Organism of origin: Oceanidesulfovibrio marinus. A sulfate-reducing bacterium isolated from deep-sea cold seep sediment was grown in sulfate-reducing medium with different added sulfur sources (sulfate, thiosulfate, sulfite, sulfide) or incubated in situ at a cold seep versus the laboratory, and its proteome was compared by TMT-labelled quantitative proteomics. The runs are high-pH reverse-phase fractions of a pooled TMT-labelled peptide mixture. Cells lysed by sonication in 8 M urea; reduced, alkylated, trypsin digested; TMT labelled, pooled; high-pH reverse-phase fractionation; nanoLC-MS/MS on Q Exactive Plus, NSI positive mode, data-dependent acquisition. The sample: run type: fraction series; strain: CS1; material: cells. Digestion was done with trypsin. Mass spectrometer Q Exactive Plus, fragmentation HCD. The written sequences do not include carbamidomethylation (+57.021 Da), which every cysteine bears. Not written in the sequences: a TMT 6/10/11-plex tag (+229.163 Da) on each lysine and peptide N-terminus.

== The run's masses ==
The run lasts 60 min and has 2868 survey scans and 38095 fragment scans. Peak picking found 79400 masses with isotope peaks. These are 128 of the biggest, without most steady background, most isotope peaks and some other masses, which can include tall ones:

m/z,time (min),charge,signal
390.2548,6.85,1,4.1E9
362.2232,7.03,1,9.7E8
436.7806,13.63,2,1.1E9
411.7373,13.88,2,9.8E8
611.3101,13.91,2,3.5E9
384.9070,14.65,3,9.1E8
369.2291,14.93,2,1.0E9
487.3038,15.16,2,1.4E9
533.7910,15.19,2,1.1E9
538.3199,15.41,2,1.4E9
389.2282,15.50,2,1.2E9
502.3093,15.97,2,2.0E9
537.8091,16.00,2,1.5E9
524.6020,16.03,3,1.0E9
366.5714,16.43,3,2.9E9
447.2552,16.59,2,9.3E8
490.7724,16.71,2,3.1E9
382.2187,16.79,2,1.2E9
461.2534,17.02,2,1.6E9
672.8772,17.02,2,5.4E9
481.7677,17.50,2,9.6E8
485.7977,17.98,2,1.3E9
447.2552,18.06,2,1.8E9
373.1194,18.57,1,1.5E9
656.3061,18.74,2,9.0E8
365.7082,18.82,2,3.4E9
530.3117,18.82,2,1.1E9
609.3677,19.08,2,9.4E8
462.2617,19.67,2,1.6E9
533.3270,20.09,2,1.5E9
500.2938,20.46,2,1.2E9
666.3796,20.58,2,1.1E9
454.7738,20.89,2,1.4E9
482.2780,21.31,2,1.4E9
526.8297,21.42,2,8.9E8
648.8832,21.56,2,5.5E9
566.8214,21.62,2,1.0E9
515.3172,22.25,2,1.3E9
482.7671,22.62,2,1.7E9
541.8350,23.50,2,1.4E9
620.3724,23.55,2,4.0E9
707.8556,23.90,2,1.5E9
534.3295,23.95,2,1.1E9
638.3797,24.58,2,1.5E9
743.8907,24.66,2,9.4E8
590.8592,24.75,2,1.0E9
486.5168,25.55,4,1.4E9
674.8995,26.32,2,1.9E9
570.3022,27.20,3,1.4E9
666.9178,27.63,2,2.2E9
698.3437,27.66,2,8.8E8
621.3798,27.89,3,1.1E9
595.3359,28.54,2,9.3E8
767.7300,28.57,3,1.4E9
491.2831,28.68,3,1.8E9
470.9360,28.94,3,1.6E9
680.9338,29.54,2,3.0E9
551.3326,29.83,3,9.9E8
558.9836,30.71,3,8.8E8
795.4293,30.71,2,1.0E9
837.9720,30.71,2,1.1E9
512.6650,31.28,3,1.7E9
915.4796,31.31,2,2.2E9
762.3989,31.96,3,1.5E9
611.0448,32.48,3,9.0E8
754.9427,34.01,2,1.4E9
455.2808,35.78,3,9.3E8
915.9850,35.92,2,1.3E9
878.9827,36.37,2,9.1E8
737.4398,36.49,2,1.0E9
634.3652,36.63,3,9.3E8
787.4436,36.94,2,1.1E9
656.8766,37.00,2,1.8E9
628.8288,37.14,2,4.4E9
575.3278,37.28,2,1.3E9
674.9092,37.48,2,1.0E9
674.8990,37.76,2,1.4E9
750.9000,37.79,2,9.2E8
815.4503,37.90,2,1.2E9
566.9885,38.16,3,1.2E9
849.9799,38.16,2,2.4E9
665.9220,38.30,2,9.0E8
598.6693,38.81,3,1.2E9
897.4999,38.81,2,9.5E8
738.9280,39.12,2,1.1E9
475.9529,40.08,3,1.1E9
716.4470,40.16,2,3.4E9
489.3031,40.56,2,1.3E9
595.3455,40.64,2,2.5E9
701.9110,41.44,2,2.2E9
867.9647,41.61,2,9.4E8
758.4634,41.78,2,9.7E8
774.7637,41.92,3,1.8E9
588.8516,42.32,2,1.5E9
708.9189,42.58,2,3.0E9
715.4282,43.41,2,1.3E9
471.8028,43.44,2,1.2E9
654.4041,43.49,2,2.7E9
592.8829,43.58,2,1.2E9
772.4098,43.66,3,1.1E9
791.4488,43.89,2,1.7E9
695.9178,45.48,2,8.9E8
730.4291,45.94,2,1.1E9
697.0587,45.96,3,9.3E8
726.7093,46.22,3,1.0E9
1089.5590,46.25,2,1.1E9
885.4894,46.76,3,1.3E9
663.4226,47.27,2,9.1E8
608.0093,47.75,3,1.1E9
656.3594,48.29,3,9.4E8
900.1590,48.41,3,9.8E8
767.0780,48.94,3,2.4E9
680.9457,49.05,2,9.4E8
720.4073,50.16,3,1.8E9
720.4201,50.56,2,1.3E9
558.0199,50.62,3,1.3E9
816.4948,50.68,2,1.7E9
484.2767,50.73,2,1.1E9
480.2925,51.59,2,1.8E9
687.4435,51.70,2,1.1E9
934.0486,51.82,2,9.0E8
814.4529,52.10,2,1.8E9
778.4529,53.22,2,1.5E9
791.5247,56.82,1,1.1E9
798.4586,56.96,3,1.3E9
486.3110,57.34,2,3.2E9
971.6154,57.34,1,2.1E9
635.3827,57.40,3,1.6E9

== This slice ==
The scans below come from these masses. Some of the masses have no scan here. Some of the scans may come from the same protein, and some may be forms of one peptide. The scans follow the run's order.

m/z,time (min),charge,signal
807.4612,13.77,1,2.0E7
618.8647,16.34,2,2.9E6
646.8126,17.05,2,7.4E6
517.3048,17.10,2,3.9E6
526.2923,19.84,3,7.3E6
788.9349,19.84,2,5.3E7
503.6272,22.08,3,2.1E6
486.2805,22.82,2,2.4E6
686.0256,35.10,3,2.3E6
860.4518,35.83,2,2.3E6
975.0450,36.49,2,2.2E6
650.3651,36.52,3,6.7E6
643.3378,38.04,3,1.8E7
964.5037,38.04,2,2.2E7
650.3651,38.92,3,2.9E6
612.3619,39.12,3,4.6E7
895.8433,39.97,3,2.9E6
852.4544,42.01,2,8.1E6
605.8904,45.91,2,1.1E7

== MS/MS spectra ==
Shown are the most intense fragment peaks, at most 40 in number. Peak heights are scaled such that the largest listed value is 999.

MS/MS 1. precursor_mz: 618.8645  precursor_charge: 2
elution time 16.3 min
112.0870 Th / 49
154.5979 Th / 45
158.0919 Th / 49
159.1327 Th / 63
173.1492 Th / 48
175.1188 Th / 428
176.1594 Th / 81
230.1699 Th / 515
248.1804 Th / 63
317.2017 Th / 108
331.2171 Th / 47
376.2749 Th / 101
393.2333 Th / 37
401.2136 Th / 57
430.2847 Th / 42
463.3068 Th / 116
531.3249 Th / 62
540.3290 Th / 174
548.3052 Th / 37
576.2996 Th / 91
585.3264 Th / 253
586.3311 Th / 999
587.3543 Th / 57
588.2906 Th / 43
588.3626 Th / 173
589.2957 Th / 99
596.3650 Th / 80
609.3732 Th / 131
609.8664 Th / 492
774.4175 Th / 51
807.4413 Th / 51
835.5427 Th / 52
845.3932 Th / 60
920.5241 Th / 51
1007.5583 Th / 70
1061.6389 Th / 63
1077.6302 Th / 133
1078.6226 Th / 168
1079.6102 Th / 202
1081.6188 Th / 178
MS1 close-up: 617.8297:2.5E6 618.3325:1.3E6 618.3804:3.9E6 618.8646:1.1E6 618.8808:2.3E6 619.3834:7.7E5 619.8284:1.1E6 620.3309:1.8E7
Peptide: unassigned

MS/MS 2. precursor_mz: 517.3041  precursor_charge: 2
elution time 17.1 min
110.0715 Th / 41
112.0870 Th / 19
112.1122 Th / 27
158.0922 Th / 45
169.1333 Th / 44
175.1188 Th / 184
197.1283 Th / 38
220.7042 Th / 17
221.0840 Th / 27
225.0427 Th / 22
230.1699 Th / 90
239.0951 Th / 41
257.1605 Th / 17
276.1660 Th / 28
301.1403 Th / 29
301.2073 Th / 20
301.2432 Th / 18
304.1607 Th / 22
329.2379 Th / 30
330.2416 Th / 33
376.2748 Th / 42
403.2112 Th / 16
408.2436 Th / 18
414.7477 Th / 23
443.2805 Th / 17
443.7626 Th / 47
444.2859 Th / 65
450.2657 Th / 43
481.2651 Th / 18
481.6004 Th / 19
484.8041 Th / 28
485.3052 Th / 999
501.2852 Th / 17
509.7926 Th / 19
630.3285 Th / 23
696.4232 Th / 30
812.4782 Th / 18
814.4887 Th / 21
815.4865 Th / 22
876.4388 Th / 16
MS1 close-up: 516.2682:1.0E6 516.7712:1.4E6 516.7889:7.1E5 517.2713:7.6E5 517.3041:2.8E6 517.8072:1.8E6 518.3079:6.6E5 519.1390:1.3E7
Peptide: AM[Oxidation]LQAVR (probable)
Explained peaks: immonium R-NH3 (112.0870) | y1-NH3 (158.0922) | y1 (175.1188) | whole tag (230.1699) | y2-NH3 (257.1605) | b1 (301.2073) | precursor-CH4SO^2 (485.3052) | b5-CH4SO (696.4232)

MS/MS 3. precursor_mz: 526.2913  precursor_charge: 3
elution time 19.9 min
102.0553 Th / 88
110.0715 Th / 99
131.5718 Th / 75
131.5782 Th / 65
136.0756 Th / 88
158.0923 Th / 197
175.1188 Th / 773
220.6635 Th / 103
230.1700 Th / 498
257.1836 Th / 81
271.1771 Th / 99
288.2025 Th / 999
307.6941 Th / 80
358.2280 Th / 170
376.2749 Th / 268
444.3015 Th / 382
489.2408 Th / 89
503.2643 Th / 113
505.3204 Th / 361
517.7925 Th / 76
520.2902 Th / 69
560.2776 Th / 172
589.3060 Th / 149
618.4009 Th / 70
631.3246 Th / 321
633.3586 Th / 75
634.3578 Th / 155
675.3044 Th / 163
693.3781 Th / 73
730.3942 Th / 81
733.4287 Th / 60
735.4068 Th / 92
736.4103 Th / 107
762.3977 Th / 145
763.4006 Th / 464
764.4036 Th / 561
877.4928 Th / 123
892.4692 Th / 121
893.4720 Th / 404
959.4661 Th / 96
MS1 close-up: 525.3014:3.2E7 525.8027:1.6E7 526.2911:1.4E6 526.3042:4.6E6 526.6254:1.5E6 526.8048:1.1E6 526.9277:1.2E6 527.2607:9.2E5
Peptide: ESGQVNDIEK (confident)
Explained peaks: immonium E (102.0553) | whole tag (230.1700) | y1 (376.2749) | b3 (503.2643) | y2 (505.3204) | precursor-H2O^3 (520.2902) | y3 (618.4009) | b4 (631.3246) | b5 (730.3942) | y4 (733.4287) | b7 (959.4661)

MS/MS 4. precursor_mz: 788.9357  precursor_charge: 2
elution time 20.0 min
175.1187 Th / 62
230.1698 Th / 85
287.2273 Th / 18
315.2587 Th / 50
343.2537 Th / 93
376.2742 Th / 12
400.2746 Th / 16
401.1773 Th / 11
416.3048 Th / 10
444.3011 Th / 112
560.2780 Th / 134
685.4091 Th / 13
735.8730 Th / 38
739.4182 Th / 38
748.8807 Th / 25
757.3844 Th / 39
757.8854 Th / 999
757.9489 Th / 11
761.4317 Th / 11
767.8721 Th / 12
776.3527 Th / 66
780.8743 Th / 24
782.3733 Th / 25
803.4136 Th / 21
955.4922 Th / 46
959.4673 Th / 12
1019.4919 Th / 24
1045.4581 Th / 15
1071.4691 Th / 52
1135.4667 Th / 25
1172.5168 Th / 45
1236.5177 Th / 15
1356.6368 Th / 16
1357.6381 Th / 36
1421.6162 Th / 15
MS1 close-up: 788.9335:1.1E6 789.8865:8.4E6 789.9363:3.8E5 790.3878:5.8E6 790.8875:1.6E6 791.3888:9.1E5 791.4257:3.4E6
Peptide: ESGQVNDIEK (possible)
Explained peaks: whole tag (230.1698) | y1 (376.2742) | b7 (959.4673)
Probably co-isolated: ITPM[Oxidation]DTDAANER (2+, m/z 789.89): y1 (175.1187) | b2 (444.3011) | y5 (560.2780) | y7 (776.3527) | b5 (803.4136) | b7 (1019.4919) | y10 (1135.4667) | y11 (1236.5177)

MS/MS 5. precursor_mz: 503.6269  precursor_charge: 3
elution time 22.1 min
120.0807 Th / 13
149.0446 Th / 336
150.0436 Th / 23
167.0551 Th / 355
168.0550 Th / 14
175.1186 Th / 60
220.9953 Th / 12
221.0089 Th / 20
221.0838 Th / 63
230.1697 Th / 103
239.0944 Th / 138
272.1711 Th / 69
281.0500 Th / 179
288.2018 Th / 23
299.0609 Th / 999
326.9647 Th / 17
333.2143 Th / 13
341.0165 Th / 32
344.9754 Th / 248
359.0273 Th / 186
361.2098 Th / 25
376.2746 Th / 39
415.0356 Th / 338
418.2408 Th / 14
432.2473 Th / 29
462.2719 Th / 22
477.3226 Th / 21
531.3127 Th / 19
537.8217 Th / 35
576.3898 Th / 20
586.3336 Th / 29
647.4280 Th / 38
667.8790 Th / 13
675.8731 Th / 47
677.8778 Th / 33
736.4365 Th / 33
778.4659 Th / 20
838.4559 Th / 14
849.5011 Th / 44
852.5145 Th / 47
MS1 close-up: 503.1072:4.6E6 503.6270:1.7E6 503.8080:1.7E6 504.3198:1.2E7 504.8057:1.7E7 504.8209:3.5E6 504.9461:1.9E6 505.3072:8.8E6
Peptide: GVAEMKPYR (unlikely)
Explained peaks: y1 (175.1186) | whole tag (230.1697) | y5^2 (462.2719) | b6^2 (537.8217) | b4 (586.3336) | b8^2 (667.8790)

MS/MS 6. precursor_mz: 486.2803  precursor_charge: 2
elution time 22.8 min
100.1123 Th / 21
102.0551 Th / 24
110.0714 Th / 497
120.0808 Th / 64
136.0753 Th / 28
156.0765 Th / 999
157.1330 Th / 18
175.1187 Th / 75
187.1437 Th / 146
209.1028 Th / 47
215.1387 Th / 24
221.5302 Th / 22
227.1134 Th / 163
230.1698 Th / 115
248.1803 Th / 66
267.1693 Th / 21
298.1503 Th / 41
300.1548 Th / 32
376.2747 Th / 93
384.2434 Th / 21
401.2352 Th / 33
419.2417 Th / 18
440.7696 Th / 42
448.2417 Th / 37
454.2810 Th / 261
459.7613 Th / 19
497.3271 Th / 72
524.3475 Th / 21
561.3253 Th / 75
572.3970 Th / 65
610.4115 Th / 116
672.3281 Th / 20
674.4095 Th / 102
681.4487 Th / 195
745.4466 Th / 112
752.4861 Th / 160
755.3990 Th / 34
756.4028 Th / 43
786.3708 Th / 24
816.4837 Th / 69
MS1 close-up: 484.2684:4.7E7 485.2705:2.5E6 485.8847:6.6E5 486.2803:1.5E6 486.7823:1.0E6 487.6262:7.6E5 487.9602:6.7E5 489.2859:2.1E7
Peptide: M[Oxidation]ALLAAH (confident)
Explained peaks: immonium H (110.0714) | y1 (156.0765) | y2-H2O (209.1028) | y2 (227.1134) | whole tag (230.1698) | y3 (298.1503) | b2-CH4SO (384.2434) | b2 (448.2417) | precursor-CH4SO^2 (454.2810) | b3-CH4SO (497.3271) | b3 (561.3253) | b4-CH4SO (610.4115) | b4 (674.4095) | b5-CH4SO (681.4487) | b5 (745.4466) | b6-CH4SO (752.4861) | b6 (816.4837)

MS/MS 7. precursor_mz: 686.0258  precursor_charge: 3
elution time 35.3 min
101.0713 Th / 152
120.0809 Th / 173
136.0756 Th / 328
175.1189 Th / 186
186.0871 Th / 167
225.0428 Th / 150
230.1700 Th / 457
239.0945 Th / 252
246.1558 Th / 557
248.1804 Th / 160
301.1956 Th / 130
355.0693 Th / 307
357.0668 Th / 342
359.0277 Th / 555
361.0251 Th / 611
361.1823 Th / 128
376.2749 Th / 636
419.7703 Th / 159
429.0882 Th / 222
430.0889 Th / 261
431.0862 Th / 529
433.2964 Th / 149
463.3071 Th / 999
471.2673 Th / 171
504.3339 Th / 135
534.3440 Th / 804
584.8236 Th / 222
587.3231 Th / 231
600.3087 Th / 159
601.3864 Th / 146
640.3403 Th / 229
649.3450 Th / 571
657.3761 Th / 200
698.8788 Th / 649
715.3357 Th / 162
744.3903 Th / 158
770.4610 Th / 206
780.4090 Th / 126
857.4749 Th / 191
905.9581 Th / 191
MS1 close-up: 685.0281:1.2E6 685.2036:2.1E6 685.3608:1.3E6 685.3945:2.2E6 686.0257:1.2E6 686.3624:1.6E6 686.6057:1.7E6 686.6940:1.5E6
Peptide: PTGVCLISGQVDEPQAR (probable)
Explained peaks: immonium Q (101.0713) | y1 (175.1189) | whole tag (230.1700) | y2 (246.1558) | y4 (471.2673) | y5 (600.3087) | y6 (715.3357) | b5 (744.3903) | b6 (857.4749)

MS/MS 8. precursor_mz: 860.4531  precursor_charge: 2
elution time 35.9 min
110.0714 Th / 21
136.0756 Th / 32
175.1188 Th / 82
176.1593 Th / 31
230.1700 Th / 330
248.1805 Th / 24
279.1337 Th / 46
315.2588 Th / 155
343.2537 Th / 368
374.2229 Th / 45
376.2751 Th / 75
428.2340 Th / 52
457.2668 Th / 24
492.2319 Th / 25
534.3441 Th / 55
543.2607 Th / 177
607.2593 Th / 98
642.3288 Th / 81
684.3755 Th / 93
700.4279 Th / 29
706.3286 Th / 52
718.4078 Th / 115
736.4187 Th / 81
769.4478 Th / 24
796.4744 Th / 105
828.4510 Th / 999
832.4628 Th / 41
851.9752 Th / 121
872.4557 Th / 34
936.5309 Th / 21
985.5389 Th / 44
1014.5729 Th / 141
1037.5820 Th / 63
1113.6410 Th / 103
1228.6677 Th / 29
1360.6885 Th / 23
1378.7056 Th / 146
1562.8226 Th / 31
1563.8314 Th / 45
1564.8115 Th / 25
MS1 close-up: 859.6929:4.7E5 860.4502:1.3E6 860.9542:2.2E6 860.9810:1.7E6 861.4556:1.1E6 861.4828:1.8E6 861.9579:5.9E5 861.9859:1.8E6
Peptide: M[Oxidation]DDVPPVYAGALAR (probable)
Explained peaks: immonium Y (136.0756) | y1 (175.1188) | whole tag (230.1700) | b2-CH4SO (428.2340) | b2 (492.2319) | b3-CH4SO (543.2607) | b3 (607.2593) | b4-CH4SO (642.3288) | b4 (706.3286) | precursor-CH4SO^2 (828.4510) | y10 (1014.5729) | y11 (1113.6410) | y12 (1228.6677)

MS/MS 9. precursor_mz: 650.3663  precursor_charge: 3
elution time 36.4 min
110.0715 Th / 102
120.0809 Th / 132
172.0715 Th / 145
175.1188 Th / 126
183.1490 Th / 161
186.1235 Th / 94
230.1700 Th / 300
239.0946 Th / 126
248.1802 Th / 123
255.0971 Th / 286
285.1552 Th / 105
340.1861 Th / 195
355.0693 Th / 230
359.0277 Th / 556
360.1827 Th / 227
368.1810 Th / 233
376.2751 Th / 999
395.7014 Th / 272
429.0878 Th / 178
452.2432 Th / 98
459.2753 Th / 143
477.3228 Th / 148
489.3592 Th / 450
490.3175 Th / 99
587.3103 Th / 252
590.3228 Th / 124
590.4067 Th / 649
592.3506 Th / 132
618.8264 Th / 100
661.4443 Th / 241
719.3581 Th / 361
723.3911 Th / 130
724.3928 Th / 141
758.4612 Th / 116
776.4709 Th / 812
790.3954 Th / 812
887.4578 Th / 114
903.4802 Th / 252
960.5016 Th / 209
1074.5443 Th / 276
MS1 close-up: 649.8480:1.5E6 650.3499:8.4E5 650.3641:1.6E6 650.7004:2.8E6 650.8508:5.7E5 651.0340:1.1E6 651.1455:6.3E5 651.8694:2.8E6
Peptide: TQMEALGNVN[Deamidated]ATIK (confident)
Explained peaks: int. GN (172.0715) | whole tag (230.1700) | int. LGN (285.1552) | y1 (376.2751) | b2 (459.2753) | y2 (489.3592) | y3 (590.4067) | y4 (661.4443) | b4 (719.3581) | y5-H2O (758.4612) | y5 (776.4709) | b5 (790.3954) | b6 (903.4802) | b7 (960.5016) | b8 (1074.5443)

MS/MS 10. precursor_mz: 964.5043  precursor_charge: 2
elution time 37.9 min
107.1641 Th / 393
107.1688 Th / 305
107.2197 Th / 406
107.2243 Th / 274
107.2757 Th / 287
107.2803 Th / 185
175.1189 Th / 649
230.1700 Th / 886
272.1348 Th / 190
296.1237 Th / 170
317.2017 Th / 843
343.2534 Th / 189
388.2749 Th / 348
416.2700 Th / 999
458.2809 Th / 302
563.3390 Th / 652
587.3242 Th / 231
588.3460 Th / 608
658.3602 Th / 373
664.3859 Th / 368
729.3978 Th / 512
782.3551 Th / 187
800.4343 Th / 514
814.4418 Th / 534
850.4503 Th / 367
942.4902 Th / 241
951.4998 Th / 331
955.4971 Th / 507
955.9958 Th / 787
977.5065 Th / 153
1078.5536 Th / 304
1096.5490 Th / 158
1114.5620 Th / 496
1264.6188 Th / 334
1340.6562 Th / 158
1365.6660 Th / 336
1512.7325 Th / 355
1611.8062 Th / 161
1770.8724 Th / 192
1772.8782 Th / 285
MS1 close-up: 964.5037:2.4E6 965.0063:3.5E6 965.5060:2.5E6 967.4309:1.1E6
Peptide: SVFTGETYPESIVNR (confident)
Explained peaks: y1 (175.1189) | whole tag (230.1700) | y2-NH3 (272.1348) | b1 (317.2017) | a2 (388.2749) | b2 (416.2700) | b3 (563.3390) | y5 (588.3460) | b4 (664.3859) | y7 (814.4418) | b6 (850.4503) | b7 (951.4998) | precursor-H2O^2 (955.4971) | precursor-NH3^2 (955.9958) | y8 (977.5065) | y9 (1078.5536) | b8-H2O (1096.5490) | b8 (1114.5620) | y11 (1264.6188) | b10 (1340.6562) | y12 (1365.6660) | y13 (1512.7325) | y14 (1611.8062)

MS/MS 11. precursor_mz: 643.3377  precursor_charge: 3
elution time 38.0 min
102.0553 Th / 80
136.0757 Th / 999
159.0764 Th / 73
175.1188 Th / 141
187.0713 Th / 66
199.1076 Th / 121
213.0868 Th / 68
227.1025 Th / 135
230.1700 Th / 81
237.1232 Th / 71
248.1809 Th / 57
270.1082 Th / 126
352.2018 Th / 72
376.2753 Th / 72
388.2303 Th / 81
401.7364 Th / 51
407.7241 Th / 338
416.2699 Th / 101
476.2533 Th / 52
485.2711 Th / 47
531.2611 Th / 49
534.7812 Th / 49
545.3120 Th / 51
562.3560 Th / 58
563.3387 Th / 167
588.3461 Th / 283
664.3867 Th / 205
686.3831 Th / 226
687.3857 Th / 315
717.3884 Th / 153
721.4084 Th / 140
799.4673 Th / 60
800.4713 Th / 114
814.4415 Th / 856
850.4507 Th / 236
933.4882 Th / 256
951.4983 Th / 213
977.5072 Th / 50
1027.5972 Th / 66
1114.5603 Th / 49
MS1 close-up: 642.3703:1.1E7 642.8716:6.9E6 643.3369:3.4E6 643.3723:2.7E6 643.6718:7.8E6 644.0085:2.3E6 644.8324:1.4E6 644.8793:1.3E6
Same neutral mass as scan 10, at another charge and at about the same time. Recurring here: that scan's b4, b6, b7, b8, y1, y5, y7 and y8.
Peptide: SVFTGETYPESIVNR (confident)
Explained peaks: immonium E (102.0553) | immonium Y (136.0757) | int. TG (159.0764) | y1 (175.1188) | int. GE (187.0713) | int. PE-CO (199.1076) | int. PE (227.1025) | whole tag (230.1700) | y3 (388.2303) | y7^2 (407.7241) | b2 (416.2699) | y9-NH3^2 (531.2611) | b3 (563.3387) | y5 (588.3461) | b4 (664.3867) | y6 (717.3884) | b5 (721.4084) | y7 (814.4415) | b6 (850.4507) | b7-H2O (933.4882) | b7 (951.4983) | y8 (977.5072) | b8 (1114.5603)

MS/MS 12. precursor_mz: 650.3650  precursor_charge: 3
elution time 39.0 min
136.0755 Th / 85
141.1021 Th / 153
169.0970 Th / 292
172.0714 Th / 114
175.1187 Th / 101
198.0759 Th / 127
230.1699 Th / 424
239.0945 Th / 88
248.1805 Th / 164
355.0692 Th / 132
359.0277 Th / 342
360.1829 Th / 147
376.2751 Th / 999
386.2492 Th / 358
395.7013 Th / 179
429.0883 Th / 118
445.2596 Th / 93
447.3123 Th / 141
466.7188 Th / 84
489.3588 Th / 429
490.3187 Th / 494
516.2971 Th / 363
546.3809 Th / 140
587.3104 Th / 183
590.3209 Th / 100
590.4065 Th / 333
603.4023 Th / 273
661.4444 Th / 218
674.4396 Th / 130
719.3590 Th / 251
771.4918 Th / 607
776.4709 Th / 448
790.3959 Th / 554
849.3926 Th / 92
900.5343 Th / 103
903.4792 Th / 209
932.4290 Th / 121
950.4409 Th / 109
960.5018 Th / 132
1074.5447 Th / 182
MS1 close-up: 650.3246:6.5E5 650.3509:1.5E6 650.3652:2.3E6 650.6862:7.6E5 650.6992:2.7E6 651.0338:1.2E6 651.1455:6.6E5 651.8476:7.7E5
Same precursor as scan 9, but 3 min later. Recurring here: that scan's b6, b7, b8, y1, y2, y3, y4 and y5.
Peptide: TQMEALGNVN[Deamidated]ATIK (probable)
Explained peaks: int. GN (172.0714) | whole tag (230.1699) | y1 (376.2751) | y2 (489.3588) | b3 (590.3209) | y3 (590.4065) | y4 (661.4444) | b4 (719.3590) | y5 (776.4709) | b5 (790.3959) | b6 (903.4792) | b7 (960.5018) | b8 (1074.5447)

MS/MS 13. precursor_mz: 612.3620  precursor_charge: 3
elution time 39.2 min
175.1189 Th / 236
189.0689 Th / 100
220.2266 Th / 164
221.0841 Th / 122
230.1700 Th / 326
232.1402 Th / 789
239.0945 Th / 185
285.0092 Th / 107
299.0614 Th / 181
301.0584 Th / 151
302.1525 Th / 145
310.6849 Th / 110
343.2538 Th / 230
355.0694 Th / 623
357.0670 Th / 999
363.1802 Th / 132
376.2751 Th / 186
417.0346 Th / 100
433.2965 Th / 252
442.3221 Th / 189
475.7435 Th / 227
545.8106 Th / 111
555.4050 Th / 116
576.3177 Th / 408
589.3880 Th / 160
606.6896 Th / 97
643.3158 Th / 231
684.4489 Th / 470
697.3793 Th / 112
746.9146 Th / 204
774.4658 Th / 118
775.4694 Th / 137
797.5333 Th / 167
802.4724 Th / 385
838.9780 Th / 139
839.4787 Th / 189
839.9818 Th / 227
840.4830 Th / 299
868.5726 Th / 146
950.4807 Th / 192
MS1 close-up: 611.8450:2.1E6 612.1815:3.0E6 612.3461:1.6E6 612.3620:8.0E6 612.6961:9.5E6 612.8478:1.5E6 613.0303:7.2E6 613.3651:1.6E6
Peptide: LVLELAPARPNAEGR (confident)
Explained peaks: y1 (175.1189) | whole tag (230.1700) | y2 (232.1402) | b1 (343.2538) | b2 (442.3221) | y9-NH3^2 (475.7435) | b3 (555.4050) | y11^2 (576.3177) | precursor-NH3^3 (606.6896) | y6 (643.3158) | b4 (684.4489) | y13^2 (697.3793) | y14^2 (746.9146) | b5 (797.5333) | b13^2 (802.4724) | b6 (868.5726) | y9-NH3 (950.4807)

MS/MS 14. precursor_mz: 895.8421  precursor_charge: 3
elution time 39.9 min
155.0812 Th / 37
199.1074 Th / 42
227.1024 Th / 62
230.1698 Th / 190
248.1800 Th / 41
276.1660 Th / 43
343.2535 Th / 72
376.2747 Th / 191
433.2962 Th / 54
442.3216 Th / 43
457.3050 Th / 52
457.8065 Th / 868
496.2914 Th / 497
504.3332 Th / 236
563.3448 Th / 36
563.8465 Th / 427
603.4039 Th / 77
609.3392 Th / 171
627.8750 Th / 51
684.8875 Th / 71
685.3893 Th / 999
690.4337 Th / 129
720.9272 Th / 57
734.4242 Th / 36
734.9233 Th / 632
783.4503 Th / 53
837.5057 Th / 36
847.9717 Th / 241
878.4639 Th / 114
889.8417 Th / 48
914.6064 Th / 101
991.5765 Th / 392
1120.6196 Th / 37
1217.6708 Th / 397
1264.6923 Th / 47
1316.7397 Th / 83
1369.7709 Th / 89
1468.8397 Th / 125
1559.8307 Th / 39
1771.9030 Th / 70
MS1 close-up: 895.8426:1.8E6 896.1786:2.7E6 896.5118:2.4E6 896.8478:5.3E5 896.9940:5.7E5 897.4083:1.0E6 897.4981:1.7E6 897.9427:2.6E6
Peptide: LVKDPDQDVPEPGFSVQK (confident)
Explained peaks: int. PG (155.0812) | int. PE-CO (199.1074) | int. PE (227.1024) | whole tag (230.1698) | b1 (343.2535) | y1 (376.2747) | b2 (442.3216) | b4^2 (457.8065) | y7^2 (496.2914) | y2 (504.3332) | b6^2 (563.8465) | y3 (603.4039) | y9^2 (609.3392) | b7^2 (627.8750) | b8^2 (685.3893) | y4 (690.4337) | b9^2 (734.9233) | b10^2 (783.4503) | y5 (837.5057) | b11^2 (847.9717) | precursor-H2O^3 (889.8417) | b4 (914.6064) | y7 (991.5765) | y8 (1120.6196) | y9 (1217.6708) | y10 (1316.7397) | b8 (1369.7709) | b9 (1468.8397) | y12 (1559.8307) | y14 (1771.9030)

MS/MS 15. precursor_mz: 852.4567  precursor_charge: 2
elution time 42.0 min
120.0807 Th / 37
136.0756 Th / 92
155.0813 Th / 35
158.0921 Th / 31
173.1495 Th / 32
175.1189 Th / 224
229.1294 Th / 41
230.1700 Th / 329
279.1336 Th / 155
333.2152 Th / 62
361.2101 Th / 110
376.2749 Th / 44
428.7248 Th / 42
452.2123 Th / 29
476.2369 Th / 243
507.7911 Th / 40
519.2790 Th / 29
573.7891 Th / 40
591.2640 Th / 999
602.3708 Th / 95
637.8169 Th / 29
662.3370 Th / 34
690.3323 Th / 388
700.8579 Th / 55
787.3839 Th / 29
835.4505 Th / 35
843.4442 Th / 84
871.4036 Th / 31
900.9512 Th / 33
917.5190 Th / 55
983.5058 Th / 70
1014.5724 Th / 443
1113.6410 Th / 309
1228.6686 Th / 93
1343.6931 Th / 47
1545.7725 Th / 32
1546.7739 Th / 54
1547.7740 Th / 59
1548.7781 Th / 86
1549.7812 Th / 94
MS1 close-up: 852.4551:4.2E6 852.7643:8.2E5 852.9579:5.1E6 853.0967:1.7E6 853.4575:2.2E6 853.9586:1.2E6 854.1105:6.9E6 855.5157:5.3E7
Against scan 8, this peptide measures about 15.99 Da lighter. Recurring here: scan 8's y1, y10, y11 and y12. Shifted by that mass: that scan's b2 to 476.2369, b3 to 591.2640, b4 to 690.3323.
Peptide: MDDVPPVYAGALAR (confident)
Explained peaks: immonium Y (136.0756) | y1-NH3 (158.0921) | y1 (175.1189) | y2-NH3 (229.1294) | whole tag (230.1700) | a1 (333.2152) | b1 (361.2101) | b2 (476.2369) | y10^2 (507.7911) | b3 (591.2640) | a4 (662.3370) | b4 (690.3323) | b5 (787.3839) | precursor-H2O^2 (843.4442) | y9 (917.5190) | b7 (983.5058) | y10 (1014.5724) | y11 (1113.6410) | y12 (1228.6686) | y13 (1343.6931)

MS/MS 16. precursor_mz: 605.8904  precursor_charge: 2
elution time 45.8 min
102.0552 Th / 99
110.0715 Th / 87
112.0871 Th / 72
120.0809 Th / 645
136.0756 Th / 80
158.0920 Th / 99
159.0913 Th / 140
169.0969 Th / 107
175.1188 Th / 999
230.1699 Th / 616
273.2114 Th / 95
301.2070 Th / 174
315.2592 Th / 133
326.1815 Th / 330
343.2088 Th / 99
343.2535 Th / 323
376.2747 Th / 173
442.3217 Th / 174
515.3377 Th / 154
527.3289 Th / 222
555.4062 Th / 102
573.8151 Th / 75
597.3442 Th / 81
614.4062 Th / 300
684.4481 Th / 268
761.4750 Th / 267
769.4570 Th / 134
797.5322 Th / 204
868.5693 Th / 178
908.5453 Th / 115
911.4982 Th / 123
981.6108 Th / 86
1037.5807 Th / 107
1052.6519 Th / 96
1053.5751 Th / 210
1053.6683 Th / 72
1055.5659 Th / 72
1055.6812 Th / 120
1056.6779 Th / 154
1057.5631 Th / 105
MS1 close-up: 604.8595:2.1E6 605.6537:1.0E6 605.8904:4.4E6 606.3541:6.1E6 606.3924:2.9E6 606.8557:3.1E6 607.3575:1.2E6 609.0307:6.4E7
Compared with scan 13, this peptide measures about 624.30 Da lighter. Recurring here: scan 13's b1, b2, b3, b4, b5, b6 and y1.
Peptide: LVLELAPAR (confident)
Explained peaks: immonium E (102.0552) | immonium R-NH3 (112.0871) | y1-NH3 (158.0920) | int. AP (169.0969) | y1 (175.1188) | whole tag (230.1699) | a1 (315.2592) | y3-NH3 (326.1815) | y3 (343.2088) | b1 (343.2535) | b2 (442.3217) | y5 (527.3289) | b3 (555.4062) | b4 (684.4481) | y7 (769.4570) | b5 (797.5322) | b6 (868.5693)

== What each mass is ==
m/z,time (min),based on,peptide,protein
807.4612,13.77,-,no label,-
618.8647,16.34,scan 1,no label,-
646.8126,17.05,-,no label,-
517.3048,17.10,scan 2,AM[Oxidation]LQAVR,cas8c
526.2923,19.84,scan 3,ESGQVNDIEK,cas8c
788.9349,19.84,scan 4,ESGQVNDIEK (uncertain),"cas8c, if the peptide is right"
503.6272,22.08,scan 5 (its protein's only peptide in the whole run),GVAEMKPYR (only a guess),"(Fe-S)-binding protein (A0A6P1ZF42), if the peptide is right (rests on one peptide)"
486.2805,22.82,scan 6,M[Oxidation]ALLAAH,cas8c
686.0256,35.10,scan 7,PTGVCLISGQVDEPQAR,cas8c
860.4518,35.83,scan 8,M[Oxidation]DDVPPVYAGALAR,cas8c
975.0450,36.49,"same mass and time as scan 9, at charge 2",TQMEALGNVN[Deamidated]ATIK,cas8c
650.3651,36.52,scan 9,TQMEALGNVN[Deamidated]ATIK,cas8c
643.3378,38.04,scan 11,SVFTGETYPESIVNR,cas8c
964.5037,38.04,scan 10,SVFTGETYPESIVNR,cas8c
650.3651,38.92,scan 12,TQMEALGNVN[Deamidated]ATIK,cas8c
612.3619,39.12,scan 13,LVLELAPARPNAEGR,cas8c
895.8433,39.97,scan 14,LVKDPDQDVPEPGFSVQK,cas8c
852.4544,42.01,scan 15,MDDVPPVYAGALAR,cas8c
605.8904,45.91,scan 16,LVLELAPAR,cas8c

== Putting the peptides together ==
- Scans 2, 3, 6, 7, 8, 9, 10, 11, 12, 13, 14, 15 and 16: 10 peptides of Type I-C CRISPR-associated protein Cas8c/Csd1 (cas8c, A0ABX6NI11). These scans cover residues 13-30, 143-152, 195-211, 325-331, 404-418, 423-451, 467-473 and 518-531 of its 623 residues. Scan 4 may belong here too.